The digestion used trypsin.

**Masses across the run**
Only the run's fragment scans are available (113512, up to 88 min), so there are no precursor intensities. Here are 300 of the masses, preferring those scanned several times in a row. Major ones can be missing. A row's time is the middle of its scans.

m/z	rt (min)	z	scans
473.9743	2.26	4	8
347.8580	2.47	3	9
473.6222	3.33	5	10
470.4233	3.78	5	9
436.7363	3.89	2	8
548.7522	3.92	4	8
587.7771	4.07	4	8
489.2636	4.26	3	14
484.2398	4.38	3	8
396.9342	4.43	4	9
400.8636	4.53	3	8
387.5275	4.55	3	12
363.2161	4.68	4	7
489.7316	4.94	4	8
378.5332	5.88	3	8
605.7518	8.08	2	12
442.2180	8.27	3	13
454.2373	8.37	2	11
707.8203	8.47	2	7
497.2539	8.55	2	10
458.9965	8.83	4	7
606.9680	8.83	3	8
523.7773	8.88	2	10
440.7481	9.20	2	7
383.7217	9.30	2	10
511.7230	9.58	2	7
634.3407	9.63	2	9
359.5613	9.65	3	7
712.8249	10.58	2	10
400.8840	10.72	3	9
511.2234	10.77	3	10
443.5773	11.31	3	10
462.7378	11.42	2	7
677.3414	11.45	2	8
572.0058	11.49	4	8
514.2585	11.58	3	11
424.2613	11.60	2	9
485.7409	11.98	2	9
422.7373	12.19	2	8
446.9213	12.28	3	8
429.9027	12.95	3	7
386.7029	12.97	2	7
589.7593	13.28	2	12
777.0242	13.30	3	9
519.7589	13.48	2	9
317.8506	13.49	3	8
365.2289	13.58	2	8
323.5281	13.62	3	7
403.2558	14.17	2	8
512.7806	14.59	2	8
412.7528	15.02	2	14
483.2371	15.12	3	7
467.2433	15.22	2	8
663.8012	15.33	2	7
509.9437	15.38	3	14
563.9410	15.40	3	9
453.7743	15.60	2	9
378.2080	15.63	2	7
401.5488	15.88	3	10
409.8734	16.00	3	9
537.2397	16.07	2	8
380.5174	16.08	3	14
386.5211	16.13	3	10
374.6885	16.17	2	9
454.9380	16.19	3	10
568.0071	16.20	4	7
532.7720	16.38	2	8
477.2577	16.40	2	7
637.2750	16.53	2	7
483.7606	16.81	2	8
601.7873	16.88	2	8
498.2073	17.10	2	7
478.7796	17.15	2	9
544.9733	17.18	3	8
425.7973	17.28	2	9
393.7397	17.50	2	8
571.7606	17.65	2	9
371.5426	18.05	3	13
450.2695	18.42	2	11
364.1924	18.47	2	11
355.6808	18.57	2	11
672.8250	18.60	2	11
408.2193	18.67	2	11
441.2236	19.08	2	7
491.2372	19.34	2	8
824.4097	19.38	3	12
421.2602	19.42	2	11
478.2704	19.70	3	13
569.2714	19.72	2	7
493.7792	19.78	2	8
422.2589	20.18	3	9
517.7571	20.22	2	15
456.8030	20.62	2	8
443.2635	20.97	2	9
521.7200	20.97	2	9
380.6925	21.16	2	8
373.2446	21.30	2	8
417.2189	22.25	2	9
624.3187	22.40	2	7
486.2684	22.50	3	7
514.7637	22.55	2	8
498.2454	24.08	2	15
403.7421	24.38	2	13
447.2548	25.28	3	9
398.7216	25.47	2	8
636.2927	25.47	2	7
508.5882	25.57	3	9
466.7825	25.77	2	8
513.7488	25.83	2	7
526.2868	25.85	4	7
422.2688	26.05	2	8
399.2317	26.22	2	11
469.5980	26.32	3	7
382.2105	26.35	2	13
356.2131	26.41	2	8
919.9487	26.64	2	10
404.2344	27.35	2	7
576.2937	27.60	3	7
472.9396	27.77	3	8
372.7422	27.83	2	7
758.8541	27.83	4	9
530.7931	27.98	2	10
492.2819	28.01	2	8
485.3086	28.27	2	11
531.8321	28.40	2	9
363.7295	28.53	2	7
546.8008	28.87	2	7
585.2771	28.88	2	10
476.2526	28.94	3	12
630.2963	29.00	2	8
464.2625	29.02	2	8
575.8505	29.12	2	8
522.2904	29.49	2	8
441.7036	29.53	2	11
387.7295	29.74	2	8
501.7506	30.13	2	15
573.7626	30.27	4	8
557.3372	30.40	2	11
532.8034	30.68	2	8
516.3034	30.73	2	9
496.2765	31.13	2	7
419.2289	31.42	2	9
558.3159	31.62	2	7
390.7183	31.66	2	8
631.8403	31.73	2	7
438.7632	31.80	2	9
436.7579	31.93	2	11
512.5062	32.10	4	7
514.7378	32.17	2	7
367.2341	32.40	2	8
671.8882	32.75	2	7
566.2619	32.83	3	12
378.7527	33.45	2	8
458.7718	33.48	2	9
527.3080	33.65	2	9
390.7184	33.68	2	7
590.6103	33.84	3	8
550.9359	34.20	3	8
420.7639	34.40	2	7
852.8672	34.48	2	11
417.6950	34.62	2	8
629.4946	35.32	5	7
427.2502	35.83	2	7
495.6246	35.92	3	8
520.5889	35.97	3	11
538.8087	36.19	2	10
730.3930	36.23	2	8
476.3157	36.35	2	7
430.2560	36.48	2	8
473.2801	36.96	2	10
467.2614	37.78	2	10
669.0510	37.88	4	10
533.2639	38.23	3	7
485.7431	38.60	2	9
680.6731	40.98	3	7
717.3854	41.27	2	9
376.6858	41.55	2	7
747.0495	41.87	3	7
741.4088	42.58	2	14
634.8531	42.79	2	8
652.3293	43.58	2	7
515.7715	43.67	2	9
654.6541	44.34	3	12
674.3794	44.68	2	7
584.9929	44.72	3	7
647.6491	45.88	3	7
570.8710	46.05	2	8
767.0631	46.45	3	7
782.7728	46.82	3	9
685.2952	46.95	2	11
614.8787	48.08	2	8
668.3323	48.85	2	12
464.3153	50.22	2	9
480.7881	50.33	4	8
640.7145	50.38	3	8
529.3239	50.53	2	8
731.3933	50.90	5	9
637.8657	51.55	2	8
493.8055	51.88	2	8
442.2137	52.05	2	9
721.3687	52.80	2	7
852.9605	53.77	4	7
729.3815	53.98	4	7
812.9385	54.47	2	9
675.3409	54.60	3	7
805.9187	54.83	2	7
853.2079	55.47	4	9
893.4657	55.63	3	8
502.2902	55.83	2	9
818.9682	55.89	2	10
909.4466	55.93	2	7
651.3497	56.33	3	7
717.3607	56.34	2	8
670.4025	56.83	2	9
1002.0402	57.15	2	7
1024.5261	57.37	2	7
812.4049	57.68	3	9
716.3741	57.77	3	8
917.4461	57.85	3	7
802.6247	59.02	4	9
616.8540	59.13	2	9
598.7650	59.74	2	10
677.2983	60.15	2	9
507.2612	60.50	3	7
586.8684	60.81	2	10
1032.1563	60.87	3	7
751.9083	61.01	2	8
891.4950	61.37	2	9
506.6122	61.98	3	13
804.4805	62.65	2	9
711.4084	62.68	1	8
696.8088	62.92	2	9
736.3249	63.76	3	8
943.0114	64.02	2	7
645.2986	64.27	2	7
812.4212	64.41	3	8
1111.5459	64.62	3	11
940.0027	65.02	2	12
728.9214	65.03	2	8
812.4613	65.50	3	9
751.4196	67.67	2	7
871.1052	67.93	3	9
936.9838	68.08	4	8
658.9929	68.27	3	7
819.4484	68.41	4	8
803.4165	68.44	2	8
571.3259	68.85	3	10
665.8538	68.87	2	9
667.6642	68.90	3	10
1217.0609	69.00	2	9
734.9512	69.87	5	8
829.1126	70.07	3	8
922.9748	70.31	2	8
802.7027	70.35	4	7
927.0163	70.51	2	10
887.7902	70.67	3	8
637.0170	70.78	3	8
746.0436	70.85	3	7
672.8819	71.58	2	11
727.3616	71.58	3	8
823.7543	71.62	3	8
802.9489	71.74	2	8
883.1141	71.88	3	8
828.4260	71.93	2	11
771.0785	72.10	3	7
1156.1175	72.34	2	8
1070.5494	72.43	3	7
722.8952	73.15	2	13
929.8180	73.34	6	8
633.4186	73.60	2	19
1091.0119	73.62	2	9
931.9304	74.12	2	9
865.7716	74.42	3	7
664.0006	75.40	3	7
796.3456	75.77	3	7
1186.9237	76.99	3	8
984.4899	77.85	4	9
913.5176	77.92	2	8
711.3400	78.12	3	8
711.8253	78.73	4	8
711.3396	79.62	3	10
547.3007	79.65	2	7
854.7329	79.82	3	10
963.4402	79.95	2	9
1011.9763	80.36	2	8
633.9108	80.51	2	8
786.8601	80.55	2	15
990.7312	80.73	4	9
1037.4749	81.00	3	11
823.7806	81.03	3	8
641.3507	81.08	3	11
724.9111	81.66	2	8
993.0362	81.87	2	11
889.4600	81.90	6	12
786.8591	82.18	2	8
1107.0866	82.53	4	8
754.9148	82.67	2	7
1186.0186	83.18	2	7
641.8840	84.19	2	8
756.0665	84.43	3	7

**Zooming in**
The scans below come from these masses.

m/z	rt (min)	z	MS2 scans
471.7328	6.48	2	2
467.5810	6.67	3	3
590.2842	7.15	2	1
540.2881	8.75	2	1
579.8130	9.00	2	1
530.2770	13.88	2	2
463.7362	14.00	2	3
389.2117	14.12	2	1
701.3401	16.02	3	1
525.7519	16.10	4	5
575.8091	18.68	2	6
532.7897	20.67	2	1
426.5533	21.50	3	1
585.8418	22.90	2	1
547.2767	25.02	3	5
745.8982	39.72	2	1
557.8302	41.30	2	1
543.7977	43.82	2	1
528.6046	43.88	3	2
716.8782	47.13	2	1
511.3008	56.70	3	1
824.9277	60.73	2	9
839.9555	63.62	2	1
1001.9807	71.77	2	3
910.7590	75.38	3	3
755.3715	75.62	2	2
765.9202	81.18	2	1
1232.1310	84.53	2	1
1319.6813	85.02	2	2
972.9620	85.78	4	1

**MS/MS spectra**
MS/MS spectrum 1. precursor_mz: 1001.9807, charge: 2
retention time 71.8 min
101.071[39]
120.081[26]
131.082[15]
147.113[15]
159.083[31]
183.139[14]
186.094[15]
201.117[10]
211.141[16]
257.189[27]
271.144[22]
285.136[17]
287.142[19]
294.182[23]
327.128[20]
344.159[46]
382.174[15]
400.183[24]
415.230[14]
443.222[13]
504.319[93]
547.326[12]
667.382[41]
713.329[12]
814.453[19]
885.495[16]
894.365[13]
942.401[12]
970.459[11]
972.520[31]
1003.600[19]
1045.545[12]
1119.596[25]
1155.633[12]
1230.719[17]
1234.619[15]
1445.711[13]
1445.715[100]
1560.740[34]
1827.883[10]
Suggested sequence: SAQGVDPNDFSAFYPLFK
Confidence: 0.99
Peak annotations: 101.071 -> imm(Q), 120.081 -> imm(F), 131.082 -> a2, 147.113 -> y1, 294.182 -> y2, 327.128 -> b4-NH3, 344.159 -> b4, 400.183 -> internal-QGVD, 415.230 -> a5, 443.222 -> b5, 504.319 -> y4, 667.382 -> y5, 814.453 -> y6, 885.495 -> y7, 972.520 -> y8, 1119.596 -> y9, 1234.619 -> y10, 1445.711 -> y12, 1560.740 -> y13, 1827.883 -> y16-NH3

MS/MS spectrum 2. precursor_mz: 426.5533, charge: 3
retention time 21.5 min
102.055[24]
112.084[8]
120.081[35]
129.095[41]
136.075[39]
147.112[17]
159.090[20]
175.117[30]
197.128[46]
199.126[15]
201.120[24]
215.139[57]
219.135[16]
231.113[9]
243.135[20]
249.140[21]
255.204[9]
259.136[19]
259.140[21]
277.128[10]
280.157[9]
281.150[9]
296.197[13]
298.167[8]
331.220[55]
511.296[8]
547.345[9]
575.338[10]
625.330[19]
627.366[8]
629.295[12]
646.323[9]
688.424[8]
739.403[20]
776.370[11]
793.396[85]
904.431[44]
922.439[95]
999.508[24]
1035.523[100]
Suggested sequence: ELLEFEADRR
Confidence: 0.99
Peak annotations: 102.055 -> a1, 120.081 -> imm(F), 175.117 -> y1, 215.139 -> a2, 243.135 -> b2, 331.220 -> y2, 629.295 -> y5-NH3, 646.323 -> y5, 776.370 -> y6-NH3, 793.396 -> y6, 904.431 -> y7-H2O, 922.439 -> y7, 1035.523 -> y8

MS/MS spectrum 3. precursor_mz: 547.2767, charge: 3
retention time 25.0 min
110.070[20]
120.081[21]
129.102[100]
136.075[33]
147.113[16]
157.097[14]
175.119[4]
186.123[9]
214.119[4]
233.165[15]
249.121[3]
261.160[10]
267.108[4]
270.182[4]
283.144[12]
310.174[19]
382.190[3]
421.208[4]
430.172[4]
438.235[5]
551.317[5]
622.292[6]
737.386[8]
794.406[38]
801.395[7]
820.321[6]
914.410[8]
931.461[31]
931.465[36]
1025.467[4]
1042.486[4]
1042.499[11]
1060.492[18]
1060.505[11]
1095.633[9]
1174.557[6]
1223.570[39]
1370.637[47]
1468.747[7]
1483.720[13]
Suggested sequence: GVIFYEHGGELQYK
Confidence: 0.99
Peak annotations: 110.070 -> imm(H), 120.081 -> imm(F), 129.102 -> a2, 136.075 -> imm(Y), 147.113 -> y1, 157.097 -> b2, 233.165 -> internal-IF-CO, 261.160 -> internal-IF, 267.108 -> internal-EH, 270.182 -> b3, 310.174 -> y2, 421.208 -> y3-NH3, 430.172 -> internal-YEH, 438.235 -> y3, 551.317 -> y4, 737.386 -> y6, 794.406 -> y7, 931.465 -> y8, 1042.499 -> y9-H2O, 1060.505 -> y9, 1223.570 -> y10, 1370.637 -> y11, 1483.720 -> y12

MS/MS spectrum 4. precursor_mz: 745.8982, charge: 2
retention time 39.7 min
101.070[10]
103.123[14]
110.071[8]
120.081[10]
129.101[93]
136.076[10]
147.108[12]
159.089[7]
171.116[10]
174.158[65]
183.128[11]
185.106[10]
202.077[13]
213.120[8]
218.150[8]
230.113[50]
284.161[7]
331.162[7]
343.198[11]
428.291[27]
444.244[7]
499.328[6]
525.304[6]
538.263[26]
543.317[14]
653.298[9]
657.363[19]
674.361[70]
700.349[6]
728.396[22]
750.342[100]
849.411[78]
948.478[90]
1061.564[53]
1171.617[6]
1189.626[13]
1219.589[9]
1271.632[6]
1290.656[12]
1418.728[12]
Suggested sequence: VTTQLVVPDSFER
Confidence: 0.99
Peak annotations: 101.070 -> imm(Q), 120.081 -> imm(F), 230.113 -> internal-TQ, 284.161 -> b3-H2O, 331.162 -> internal-TTQ, 343.198 -> internal-TQL, 444.244 -> internal-TTQL, 525.304 -> b5-H2O, 538.263 -> y4, 543.317 -> b5, 750.342 -> y6, 849.411 -> y7, 948.478 -> y8, 1061.564 -> y9, 1171.617 -> y10-H2O, 1189.626 -> y10

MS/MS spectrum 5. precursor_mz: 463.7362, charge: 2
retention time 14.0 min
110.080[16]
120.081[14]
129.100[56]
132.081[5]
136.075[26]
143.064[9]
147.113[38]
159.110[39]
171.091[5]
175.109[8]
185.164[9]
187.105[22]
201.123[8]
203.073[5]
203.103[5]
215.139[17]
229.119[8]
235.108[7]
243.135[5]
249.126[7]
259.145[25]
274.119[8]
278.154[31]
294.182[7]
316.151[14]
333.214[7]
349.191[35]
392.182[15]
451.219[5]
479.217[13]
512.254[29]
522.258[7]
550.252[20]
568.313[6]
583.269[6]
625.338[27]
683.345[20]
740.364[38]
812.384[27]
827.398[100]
Suggested sequence: VSDLYAMK
Confidence: 0.99
Peak annotations: 136.075 -> imm(Y), 147.113 -> y1, 187.105 -> b2, 201.123 -> internal-DL-CO, 229.119 -> internal-DL, 235.108 -> internal-YA, 278.154 -> y2, 316.151 -> internal-SDL, 349.191 -> y3, 392.182 -> internal-DLY, 479.217 -> internal-SDLY, 512.254 -> y4, 625.338 -> y5, 740.364 -> y6, 827.398 -> y7

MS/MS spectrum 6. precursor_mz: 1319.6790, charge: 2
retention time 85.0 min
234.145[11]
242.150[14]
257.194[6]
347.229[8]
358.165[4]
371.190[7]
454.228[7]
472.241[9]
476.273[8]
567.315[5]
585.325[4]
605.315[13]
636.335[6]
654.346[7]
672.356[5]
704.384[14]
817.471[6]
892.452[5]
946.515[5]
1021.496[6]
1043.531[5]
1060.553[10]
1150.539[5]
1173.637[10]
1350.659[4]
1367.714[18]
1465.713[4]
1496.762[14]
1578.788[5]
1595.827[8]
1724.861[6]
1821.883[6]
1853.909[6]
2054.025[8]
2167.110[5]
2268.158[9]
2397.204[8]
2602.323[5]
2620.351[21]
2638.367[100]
Suggested sequence: LQETLSLEEVEGHLNEIVEEISK
Confidence: 0.99
Peak annotations: 234.145 -> y2, 242.150 -> b2, 347.229 -> y3, 371.190 -> b3, 454.228 -> b4-H2O, 472.241 -> b4, 476.273 -> y4, 567.315 -> b5-H2O, 585.325 -> b5, 605.315 -> y5, 654.346 -> b6-H2O, 672.356 -> b6, 704.384 -> y6, 817.471 -> y7, 946.515 -> y8, 1043.531 -> b9, 1060.553 -> y9, 1173.637 -> y10, 1367.714 -> y12, 1465.713 -> b13, 1496.762 -> y13, 1578.788 -> b14, 1595.827 -> y14, 1724.861 -> y15, 1821.883 -> b16, 1853.909 -> y16, 2054.025 -> y18, 2167.110 -> y19, 2268.158 -> y20, 2397.204 -> y21

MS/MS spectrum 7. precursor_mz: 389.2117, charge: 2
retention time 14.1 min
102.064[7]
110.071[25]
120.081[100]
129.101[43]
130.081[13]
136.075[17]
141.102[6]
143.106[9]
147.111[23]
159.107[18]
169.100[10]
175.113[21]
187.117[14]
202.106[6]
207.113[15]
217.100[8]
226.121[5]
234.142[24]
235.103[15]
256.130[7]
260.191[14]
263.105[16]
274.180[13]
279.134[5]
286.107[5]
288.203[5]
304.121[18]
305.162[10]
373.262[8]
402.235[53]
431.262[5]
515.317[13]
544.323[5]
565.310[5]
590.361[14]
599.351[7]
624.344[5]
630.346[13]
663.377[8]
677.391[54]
Suggested sequence: FDIPASK
Confidence: 0.99
Peak annotations: 120.081 -> imm(F), 129.101 -> y1-H2O, 147.111 -> y1, 234.142 -> y2, 235.103 -> a2, 256.130 -> internal-PAS, 263.105 -> b2, 402.235 -> y4, 515.317 -> y5, 630.346 -> y6

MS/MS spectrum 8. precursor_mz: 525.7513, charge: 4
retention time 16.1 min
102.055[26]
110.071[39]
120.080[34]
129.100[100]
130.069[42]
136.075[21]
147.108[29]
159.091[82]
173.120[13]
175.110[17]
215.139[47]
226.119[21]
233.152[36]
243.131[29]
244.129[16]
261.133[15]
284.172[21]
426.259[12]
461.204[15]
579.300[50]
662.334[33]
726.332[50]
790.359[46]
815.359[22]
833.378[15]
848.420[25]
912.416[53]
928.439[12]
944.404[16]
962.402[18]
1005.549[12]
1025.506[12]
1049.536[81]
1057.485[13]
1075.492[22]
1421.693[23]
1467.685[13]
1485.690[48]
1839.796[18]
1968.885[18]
Suggested sequence: IEEDKPYAELWM[+15.9949]GTHHK
Confidence: 0.90
Peak annotations: 102.055 -> imm(E), 110.071 -> imm(H), 136.075 -> imm(Y), 159.091 -> imm(W), 215.139 -> a2, 243.131 -> b2, 244.129 -> internal-DK, 284.172 -> y2, 461.204 -> internal-PYAE, 579.300 -> y5, 662.334 -> y6-CH4SO, 726.332 -> y6, 848.420 -> y7-CH4SO, 912.416 -> y7, 928.439 -> b8-H2O, 1025.506 -> y8, 1057.485 -> b9-H2O, 1075.492 -> b9, 1421.693 -> y12-CH4SO, 1467.685 -> y12-H2O, 1485.690 -> y12, 1968.885 -> y16-H2O

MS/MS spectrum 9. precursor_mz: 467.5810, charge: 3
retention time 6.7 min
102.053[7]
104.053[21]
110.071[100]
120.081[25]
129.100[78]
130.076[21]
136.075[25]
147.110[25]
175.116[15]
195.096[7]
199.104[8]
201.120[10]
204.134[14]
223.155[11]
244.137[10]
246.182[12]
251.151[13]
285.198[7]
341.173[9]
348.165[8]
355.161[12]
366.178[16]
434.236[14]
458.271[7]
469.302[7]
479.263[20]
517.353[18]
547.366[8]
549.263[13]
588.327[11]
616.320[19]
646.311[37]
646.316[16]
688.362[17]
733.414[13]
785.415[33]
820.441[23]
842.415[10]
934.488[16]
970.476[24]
Suggested sequence: HLDLHPEQVQGK
Confidence: 0.99
Peak annotations: 110.071 -> imm(H), 204.134 -> y2, 223.155 -> a2, 251.151 -> b2, 348.165 -> b3-H2O, 355.161 -> internal-PEQ, 366.178 -> b3, 479.263 -> b4, 588.327 -> a5, 616.320 -> b5, 688.362 -> y6, 785.415 -> y7, 842.415 -> b7, 970.476 -> b8

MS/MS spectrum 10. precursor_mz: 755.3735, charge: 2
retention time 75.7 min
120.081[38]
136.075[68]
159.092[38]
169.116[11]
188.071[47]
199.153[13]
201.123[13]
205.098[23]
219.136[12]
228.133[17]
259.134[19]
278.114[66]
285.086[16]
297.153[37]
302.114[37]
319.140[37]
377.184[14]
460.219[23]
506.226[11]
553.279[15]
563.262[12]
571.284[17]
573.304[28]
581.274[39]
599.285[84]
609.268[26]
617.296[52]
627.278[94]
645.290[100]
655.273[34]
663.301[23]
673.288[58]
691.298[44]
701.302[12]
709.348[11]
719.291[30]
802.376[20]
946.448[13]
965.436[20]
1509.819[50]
Suggested sequence: YNVEPAQYLINW
Confidence: 0.99
Peak annotations: 136.075 -> imm(Y), 159.092 -> imm(W), 205.098 -> y1, 278.114 -> b2, 302.114 -> y2-NH3, 319.140 -> y2, 377.184 -> b3, 460.219 -> internal-PAQY, 506.226 -> b4, 573.304 -> internal-PAQYL, 802.376 -> b7, 965.436 -> b8

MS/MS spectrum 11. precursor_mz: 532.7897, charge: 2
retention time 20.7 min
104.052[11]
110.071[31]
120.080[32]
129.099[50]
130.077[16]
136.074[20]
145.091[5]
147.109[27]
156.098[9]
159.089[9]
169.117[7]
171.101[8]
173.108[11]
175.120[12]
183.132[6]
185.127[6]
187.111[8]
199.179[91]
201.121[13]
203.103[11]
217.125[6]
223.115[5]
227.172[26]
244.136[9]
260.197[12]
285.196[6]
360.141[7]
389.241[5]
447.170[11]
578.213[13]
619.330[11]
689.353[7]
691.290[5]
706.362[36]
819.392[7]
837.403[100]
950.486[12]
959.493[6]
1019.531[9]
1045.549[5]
Suggested sequence: LLMSTEEIK at M+1
Confidence: 0.50
Other candidates: LIMSTEEIK at M+1 [0.50]
Peak annotations under the best match: 104.052 -> imm(M), 199.179 -> a2, 260.197 -> y2, 360.141 -> internal-TEE, 389.241 -> y3, 447.170 -> internal-STEE, 619.330 -> y5, 706.362 -> y6, 819.392 -> y7-H2O, 837.403 -> y7, 950.486 -> y8

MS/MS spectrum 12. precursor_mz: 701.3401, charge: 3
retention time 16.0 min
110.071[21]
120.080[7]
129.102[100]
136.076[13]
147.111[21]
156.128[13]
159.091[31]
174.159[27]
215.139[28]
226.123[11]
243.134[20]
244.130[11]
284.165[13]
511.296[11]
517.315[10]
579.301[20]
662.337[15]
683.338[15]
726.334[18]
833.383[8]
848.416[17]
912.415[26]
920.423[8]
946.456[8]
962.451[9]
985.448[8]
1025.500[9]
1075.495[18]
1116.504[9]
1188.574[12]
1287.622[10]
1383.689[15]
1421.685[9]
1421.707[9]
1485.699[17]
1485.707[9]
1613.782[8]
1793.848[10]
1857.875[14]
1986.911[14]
Suggested sequence: IEEDKPYAELWM[+15.9949]GTHHK at M+2
Confidence: 0.90
Peak annotations: 110.071 -> imm(H), 129.102 -> y1-H2O, 136.076 -> imm(Y), 147.111 -> y1, 159.091 -> imm(W), 215.139 -> a2, 243.134 -> b2, 244.130 -> internal-DK, 579.301 -> y5, 662.337 -> y6-CH4SO, 726.334 -> y6, 848.416 -> y7-CH4SO, 912.415 -> y7, 920.423 -> y15-H2O^2, 946.456 -> b8, 985.448 -> y16-NH3^2, 1025.500 -> y8, 1075.495 -> b9, 1188.574 -> b10, 1485.699 -> y12, 1613.782 -> y13, 1857.875 -> y15, 1986.911 -> y16

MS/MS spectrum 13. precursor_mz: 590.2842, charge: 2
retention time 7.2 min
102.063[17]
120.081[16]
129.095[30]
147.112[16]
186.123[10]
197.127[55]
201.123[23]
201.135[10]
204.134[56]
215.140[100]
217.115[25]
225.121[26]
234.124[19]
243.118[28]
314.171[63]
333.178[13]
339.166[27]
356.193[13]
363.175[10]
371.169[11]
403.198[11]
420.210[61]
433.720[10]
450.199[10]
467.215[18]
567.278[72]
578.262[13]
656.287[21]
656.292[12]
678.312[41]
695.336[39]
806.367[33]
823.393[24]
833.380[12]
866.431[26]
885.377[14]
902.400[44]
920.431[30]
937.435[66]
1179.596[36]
Suggested sequence: ELNQQFSEGK
Confidence: 0.99
Peak annotations: 120.081 -> imm(F), 147.112 -> y1, 186.123 -> y2-H2O, 204.134 -> y2, 215.140 -> a2, 225.121 -> b2-H2O, 333.178 -> y3, 339.166 -> b3-H2O, 356.193 -> internal-LNQ, 371.169 -> internal-NQQ, 403.198 -> y7-H2O^2, 420.210 -> y4, 567.278 -> y5, 678.312 -> y6-NH3, 695.336 -> y6, 806.367 -> y7-NH3, 823.393 -> y7, 937.435 -> y8

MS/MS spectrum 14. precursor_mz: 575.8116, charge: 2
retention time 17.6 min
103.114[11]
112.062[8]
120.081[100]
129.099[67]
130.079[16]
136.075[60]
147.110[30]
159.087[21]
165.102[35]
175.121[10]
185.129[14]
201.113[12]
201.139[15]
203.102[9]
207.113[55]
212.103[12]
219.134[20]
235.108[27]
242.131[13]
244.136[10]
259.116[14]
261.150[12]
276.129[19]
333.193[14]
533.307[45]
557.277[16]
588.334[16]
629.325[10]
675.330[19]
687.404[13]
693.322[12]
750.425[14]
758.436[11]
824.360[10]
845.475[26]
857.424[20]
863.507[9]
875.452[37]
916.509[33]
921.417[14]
Suggested sequence: AYASAVAQLEK
Confidence: 0.99
Peak annotations: 136.075 -> imm(Y), 147.110 -> y1, 207.113 -> a2, 235.108 -> b2, 588.334 -> y5, 687.404 -> y6, 758.436 -> y7, 845.475 -> y8, 875.452 -> b9, 916.509 -> y9

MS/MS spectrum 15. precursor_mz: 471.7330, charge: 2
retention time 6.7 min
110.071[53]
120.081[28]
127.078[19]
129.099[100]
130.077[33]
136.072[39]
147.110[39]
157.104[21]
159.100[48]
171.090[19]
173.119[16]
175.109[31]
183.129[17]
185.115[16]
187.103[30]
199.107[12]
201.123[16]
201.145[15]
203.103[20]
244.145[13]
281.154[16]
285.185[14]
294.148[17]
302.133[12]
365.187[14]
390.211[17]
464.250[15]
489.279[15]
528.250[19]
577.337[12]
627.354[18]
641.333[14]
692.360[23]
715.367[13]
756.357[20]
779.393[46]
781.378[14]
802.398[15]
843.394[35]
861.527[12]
Relative to scan 5, this peptide measures about 15.99 Da heavier. The peaks in common include scan 5's y1. Moved by the same mass: that scan's y2 to 294.148, y3 to 365.187, y4 to 528.250, y5 to 641.333, y6 to 756.357.
Suggested sequence: VSDLYAM[+15.9949]K
Confidence: 0.99
Peak annotations: 147.110 -> y1, 294.148 -> y2, 302.133 -> b3, 365.187 -> y3, 464.250 -> y4-CH4SO, 528.250 -> y4, 577.337 -> y5-CH4SO, 641.333 -> y5, 692.360 -> y6-CH4SO, 756.357 -> y6, 779.393 -> y7-CH4SO, 843.394 -> y7

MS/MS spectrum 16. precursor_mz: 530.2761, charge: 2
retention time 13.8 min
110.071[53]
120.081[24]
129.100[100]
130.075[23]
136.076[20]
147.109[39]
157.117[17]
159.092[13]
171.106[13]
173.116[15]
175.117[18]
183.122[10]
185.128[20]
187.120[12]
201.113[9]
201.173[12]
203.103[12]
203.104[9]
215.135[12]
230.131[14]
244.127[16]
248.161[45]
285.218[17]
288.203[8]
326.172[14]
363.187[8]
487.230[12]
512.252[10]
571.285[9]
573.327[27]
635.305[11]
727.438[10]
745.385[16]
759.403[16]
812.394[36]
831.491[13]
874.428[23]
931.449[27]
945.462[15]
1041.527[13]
Suggested sequence: KGDWPLDTK
Confidence: 0.99
Peak annotations: 159.092 -> imm(W), 248.161 -> y2, 326.172 -> internal-PLD, 363.187 -> y3, 487.230 -> b4, 512.252 -> internal-DWPL, 573.327 -> y5, 759.403 -> y6, 812.394 -> b7, 874.428 -> y7, 931.449 -> y8

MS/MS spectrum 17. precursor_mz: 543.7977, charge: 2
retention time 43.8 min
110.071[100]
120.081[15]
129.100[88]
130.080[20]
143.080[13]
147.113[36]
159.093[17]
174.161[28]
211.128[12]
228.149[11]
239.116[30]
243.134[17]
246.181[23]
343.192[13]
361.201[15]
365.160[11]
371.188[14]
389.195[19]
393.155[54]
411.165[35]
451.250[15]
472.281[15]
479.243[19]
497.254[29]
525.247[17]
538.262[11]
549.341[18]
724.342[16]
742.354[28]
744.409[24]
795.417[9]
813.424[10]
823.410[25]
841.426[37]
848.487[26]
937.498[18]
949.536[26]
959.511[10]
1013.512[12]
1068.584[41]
Suggested sequence: HTAIDFGVVK
Confidence: 0.99
Peak annotations: 110.071 -> imm(H), 120.081 -> imm(F), 147.113 -> y1, 239.116 -> b2, 246.181 -> y2, 538.262 -> b5, 549.341 -> y5, 724.342 -> b7-H2O, 742.354 -> b7, 813.424 -> a8, 823.410 -> b8-H2O, 841.426 -> b8, 848.487 -> y8, 949.536 -> y9

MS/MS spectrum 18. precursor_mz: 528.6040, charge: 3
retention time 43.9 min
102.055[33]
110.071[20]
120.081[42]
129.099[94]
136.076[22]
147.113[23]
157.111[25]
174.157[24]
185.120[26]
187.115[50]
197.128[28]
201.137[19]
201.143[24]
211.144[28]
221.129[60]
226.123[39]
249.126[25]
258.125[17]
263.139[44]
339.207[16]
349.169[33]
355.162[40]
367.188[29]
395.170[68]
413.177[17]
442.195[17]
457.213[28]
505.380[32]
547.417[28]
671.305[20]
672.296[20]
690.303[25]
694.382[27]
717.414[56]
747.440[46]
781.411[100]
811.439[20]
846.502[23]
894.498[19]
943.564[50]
Suggested sequence: TFSPQEISSM[+15.9949]VLTK
Confidence: 0.90
Peak annotations: 102.055 -> imm(E), 120.081 -> imm(F), 147.113 -> y1, 221.129 -> a2, 249.126 -> b2, 355.162 -> internal-PQE, 442.195 -> internal-SPQE, 672.296 -> b6-H2O, 690.303 -> b6, 694.382 -> y6, 717.414 -> y7-CH4SO, 781.411 -> y7, 894.498 -> y8

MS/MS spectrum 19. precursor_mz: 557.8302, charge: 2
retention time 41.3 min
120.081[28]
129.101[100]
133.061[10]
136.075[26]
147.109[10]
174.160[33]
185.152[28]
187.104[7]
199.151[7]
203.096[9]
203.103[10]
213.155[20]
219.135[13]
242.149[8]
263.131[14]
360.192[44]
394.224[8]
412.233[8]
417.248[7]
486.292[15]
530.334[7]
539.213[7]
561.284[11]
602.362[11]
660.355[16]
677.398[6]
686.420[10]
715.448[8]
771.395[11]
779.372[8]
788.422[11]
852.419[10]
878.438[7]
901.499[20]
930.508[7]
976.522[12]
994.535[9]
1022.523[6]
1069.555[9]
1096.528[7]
Suggested sequence: VLLQVLDEGK at M+1
Confidence: 0.90
Peak annotations: 129.101 -> y1-H2O, 561.284 -> y5, 660.355 -> y6, 771.395 -> y7-NH3, 788.422 -> y7, 901.499 -> y8

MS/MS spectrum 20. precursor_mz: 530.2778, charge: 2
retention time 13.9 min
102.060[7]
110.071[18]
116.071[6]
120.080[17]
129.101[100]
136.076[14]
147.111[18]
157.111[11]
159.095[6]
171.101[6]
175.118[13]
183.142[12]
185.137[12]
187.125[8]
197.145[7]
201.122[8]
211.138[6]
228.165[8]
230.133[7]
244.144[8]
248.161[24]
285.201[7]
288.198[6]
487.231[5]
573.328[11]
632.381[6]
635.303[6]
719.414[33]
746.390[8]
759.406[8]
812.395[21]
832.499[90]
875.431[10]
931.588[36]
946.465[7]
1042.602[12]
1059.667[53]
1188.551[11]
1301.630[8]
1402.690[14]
Same precursor as scan 16 and at about the same time. Shared peaks include that scan's b4, b7, y2, y5 and y6.
Suggested sequence: KGDWPLDTK
Confidence: 0.75
Peak annotations: 129.101 -> y1-H2O, 147.111 -> y1, 248.161 -> y2, 487.231 -> b4, 573.328 -> y5, 759.406 -> y6, 812.395 -> b7

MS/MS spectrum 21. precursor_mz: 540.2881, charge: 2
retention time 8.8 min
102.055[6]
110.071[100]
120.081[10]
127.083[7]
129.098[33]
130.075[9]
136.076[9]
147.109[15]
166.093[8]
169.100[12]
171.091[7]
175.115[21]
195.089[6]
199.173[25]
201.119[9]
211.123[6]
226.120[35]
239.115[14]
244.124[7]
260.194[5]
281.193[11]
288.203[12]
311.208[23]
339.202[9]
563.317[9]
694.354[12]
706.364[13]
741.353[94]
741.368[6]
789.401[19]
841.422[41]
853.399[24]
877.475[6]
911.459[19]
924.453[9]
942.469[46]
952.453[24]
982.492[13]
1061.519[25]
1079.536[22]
Suggested sequence: LLM[+15.9949]STEEIK
Confidence: 0.30
Other candidates: LIM[+15.9949]STEEIK [0.30]
Peak annotations under the best match: 102.055 -> imm(E), 260.194 -> y2, 706.364 -> y6, 789.401 -> y7-CH4SO, 853.399 -> y7

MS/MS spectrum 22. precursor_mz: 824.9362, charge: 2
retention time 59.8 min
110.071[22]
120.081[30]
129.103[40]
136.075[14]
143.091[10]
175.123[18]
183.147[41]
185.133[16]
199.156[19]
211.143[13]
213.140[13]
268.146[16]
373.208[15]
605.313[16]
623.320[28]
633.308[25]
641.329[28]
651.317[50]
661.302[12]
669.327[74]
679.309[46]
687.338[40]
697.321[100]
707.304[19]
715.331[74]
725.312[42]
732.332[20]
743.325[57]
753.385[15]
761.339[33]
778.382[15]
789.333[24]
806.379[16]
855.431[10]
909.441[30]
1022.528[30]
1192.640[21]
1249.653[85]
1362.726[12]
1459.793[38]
Suggested sequence: STPIGGLINQYLTDR at M+1
Confidence: 0.90
Peak annotations: 136.075 -> imm(Y), 778.382 -> y6-NH3, 909.441 -> y7, 1022.528 -> y8, 1192.640 -> y10, 1249.653 -> y11, 1362.726 -> y12, 1459.793 -> y13

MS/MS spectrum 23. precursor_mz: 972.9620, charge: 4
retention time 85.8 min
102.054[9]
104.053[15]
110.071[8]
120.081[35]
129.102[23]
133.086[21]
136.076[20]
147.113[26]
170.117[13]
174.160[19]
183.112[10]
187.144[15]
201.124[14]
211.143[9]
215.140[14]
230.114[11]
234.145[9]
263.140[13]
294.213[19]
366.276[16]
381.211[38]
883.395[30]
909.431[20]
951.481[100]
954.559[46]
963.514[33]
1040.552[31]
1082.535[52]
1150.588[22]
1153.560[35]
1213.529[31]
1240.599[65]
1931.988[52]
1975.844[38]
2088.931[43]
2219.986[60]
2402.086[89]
Suggested sequence: APEGELGDNMQAAFDEGKDLMVTIISAMGEEAAISFK at M+3
Confidence: 0.90
Peak annotations: 102.054 -> imm(E), 104.053 -> imm(M), 120.081 -> imm(F), 129.102 -> y1-H2O, 147.113 -> y1, 183.112 -> internal-VT-H2O, 187.144 -> internal-TI-CO, 201.124 -> internal-VT, 215.140 -> internal-TI, 381.211 -> y3, 883.395 -> b9, 951.481 -> y9, 1082.535 -> y10, 1153.560 -> y11, 1213.529 -> b12, 1240.599 -> y12, 1975.844 -> b19, 2088.931 -> b20, 2219.986 -> b21, 2402.086 -> b23-H2O

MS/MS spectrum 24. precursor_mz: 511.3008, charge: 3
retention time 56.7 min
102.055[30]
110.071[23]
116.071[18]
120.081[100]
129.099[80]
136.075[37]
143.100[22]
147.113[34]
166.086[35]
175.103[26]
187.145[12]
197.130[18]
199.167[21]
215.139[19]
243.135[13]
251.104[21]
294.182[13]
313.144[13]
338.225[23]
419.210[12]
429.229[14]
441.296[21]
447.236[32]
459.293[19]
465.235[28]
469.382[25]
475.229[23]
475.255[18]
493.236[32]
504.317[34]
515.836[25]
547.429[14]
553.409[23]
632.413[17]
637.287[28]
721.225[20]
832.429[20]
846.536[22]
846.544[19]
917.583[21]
Suggested sequence: EEEILATLKPLFK at M+1
Confidence: 0.99
Peak annotations: 102.055 -> a1, 120.081 -> imm(F), 147.113 -> y1, 294.182 -> y2, 459.293 -> y8^2, 504.317 -> y4, 515.836 -> y9^2, 632.413 -> y5, 846.544 -> y7, 917.583 -> y8

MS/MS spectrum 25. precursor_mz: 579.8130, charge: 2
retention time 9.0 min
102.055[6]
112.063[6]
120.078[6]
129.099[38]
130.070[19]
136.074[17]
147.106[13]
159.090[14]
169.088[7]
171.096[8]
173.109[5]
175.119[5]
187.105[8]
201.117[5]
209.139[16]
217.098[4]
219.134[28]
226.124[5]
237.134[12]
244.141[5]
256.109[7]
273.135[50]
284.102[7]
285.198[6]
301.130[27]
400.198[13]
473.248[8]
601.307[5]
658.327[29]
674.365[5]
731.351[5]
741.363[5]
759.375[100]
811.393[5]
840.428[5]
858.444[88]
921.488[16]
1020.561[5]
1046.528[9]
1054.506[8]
Suggested sequence: HVSLSATDLSK at M+1
Confidence: 0.70
Peak annotations: 209.139 -> a2, 237.134 -> b2, 811.393 -> b8, 921.488 -> y9, 1020.561 -> y10

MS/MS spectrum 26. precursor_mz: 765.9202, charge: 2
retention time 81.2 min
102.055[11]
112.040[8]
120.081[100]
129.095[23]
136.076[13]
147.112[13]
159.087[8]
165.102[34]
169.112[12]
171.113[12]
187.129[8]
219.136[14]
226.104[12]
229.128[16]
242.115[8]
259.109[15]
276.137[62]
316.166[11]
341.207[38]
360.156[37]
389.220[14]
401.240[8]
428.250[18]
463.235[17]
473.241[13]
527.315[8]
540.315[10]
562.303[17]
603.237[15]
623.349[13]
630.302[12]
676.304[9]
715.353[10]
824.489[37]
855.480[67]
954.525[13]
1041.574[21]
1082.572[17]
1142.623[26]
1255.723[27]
Suggested sequence: FQLTSVPAFFVFK
Confidence: 0.99
Peak annotations: 120.081 -> imm(F), 147.112 -> y1, 259.109 -> b2-NH3, 276.137 -> b2, 316.166 -> internal-PAF, 389.220 -> b3, 401.240 -> internal-LTSV, 428.250 -> y7^2, 463.235 -> internal-PAFF, 473.241 -> b4-NH3, 540.315 -> y4, 562.303 -> internal-PAFFV, 855.480 -> y7, 1041.574 -> y9, 1142.623 -> y10, 1255.723 -> y11

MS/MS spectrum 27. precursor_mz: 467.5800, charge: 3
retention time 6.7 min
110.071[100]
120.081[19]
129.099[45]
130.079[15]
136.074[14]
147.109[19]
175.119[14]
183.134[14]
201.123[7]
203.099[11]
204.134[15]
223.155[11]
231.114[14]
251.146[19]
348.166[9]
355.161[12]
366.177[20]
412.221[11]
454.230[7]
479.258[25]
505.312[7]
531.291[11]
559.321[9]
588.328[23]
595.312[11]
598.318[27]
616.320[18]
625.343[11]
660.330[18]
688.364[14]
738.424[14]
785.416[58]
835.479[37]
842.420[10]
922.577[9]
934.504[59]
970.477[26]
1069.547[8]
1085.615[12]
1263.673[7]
Same precursor as scan 9 and at about the same time. Shared peaks include scan 9's b3, b4, b5, b7, b8, y2, y6 and y7.
Suggested sequence: HLDLHPEQVQGK
Confidence: 0.99
Peak annotations: 110.071 -> imm(H), 204.134 -> y2, 223.155 -> a2, 348.166 -> b3-H2O, 355.161 -> internal-PEQ, 366.177 -> b3, 454.230 -> internal-PEQV, 479.258 -> b4, 559.321 -> y5, 588.328 -> a5, 616.320 -> b5, 688.364 -> y6, 785.416 -> y7, 842.420 -> b7, 970.477 -> b8, 1069.547 -> b9, 1263.673 -> y11

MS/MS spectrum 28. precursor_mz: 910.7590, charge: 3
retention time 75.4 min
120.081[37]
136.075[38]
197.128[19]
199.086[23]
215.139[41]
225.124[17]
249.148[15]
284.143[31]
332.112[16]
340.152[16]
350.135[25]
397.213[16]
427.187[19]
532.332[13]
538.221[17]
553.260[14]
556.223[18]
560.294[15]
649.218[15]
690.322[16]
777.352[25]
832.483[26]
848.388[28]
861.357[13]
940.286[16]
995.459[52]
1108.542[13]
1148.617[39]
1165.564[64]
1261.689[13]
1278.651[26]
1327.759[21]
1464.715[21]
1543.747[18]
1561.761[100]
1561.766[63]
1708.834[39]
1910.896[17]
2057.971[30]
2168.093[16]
Suggested sequence: ELDSEVFSDFPGELGIFASHYENK
Confidence: 0.99
Peak annotations: 120.081 -> imm(F), 136.075 -> imm(Y), 215.139 -> a2, 225.124 -> b2-H2O, 332.112 -> internal-DSE, 340.152 -> b3-H2O, 350.135 -> internal-FSD, 427.187 -> b4-H2O, 553.260 -> y4, 556.223 -> b5-H2O, 690.322 -> y5, 777.352 -> y6, 848.388 -> y7, 995.459 -> y8, 1108.542 -> y9, 1165.564 -> y10, 1278.651 -> y11, 1464.715 -> y13, 1543.747 -> y14-H2O, 1561.766 -> y14, 1708.834 -> y15, 1910.896 -> y17, 2057.971 -> y18

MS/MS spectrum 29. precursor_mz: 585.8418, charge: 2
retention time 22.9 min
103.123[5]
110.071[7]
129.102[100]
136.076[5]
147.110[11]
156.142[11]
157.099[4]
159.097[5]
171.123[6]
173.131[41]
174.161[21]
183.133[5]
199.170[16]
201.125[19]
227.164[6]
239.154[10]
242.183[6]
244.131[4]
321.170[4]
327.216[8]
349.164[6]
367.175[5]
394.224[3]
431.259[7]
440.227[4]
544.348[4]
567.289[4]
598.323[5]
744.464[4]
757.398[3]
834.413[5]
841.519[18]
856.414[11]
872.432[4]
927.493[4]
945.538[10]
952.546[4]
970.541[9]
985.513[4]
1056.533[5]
Suggested sequence: TVEPSLIVANK
Confidence: 0.99
Peak annotations: 129.102 -> y1-H2O, 173.131 -> a2, 201.125 -> b2, 244.131 -> y2-NH3, 431.259 -> y4, 544.348 -> y5, 744.464 -> y7, 841.519 -> y8, 952.546 -> y9-H2O

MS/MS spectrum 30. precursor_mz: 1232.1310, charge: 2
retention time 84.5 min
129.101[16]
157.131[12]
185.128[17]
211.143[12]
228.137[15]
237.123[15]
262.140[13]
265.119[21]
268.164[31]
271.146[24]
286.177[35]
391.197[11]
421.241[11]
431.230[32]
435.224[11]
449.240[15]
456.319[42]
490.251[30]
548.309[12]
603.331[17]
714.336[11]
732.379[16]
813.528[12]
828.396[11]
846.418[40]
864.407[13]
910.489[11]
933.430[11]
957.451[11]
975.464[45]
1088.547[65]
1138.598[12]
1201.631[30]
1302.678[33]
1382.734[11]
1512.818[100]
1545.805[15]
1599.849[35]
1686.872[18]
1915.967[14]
Suggested sequence: LNYWQNVYGFDYSPFIPLVK
Confidence: 0.90
Peak annotations: 129.101 -> y1-H2O, 228.137 -> b2, 391.197 -> b3, 456.319 -> y4, 813.528 -> y7, 1382.734 -> y12, 1545.805 -> y13

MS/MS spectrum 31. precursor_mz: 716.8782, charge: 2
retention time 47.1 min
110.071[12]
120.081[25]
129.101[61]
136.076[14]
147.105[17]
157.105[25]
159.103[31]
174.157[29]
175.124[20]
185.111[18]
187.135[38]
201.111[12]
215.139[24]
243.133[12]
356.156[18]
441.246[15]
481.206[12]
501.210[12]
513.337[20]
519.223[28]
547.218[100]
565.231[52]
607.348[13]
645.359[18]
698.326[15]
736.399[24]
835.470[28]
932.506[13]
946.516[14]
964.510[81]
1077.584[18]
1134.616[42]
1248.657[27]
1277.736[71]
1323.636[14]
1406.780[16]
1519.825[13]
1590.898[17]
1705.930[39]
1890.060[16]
Suggested sequence: SPNGIEVEIFTAR
Confidence: 0.99
Peak annotations: 120.081 -> imm(F), 356.156 -> b4, 736.399 -> y6, 835.470 -> y7, 964.510 -> y8, 1077.584 -> y9, 1134.616 -> y10, 1248.657 -> y11

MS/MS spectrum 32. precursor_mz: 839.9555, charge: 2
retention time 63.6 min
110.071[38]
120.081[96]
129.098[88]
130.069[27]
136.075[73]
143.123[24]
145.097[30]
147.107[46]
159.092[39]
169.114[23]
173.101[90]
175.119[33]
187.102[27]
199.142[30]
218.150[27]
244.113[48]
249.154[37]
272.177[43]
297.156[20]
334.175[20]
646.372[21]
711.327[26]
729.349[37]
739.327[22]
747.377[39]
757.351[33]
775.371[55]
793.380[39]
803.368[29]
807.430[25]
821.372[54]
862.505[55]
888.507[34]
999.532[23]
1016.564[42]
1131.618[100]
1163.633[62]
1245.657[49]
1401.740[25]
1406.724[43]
Suggested sequence: YLGVNPNLFIIGSDR at M+1
Confidence: 0.80
Peak annotations: 120.081 -> imm(F), 136.075 -> imm(Y), 175.119 -> y1, 334.175 -> b3, 807.430 -> y7, 1131.618 -> b10, 1245.657 -> y11, 1401.740 -> y13

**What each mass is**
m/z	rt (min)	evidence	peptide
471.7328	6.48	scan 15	VSDLYAM[+15.9949]K
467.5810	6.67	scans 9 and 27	HLDLHPEQVQGK
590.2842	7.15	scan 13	ELNQQFSEGK
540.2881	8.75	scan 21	LLM[+15.9949]STEEIK (only a guess)
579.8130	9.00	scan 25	HVSLSATDLSK at M+1 (uncertain)
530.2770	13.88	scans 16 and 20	KGDWPLDTK
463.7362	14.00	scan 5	VSDLYAMK
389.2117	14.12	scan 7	FDIPASK
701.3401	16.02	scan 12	IEEDKPYAELWM[+15.9949]GTHHK at M+2
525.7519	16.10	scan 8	IEEDKPYAELWM[+15.9949]GTHHK
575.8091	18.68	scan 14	AYASAVAQLEK
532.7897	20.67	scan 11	LLMSTEEIK at M+1 (I or L uncertain)
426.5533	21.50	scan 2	ELLEFEADRR
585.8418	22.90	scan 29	TVEPSLIVANK
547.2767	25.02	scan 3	GVIFYEHGGELQYK
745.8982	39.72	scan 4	VTTQLVVPDSFER
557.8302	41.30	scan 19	VLLQVLDEGK at M+1
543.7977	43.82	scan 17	HTAIDFGVVK
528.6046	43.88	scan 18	TFSPQEISSM[+15.9949]VLTK
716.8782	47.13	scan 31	SPNGIEVEIFTAR
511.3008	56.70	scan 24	EEEILATLKPLFK at M+1
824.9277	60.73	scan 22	STPIGGLINQYLTDR at M+1
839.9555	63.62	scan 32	YLGVNPNLFIIGSDR at M+1 (uncertain)
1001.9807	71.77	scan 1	SAQGVDPNDFSAFYPLFK
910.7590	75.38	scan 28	ELDSEVFSDFPGELGIFASHYENK
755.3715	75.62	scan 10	YNVEPAQYLINW
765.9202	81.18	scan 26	FQLTSVPAFFVFK
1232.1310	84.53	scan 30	LNYWQNVYGFDYSPFIPLVK
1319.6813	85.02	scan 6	LQETLSLEEVEGHLNEIVEEISK
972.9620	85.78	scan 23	APEGELGDNMQAAFDEGKDLMVTIISAMGEEAAISFK at M+3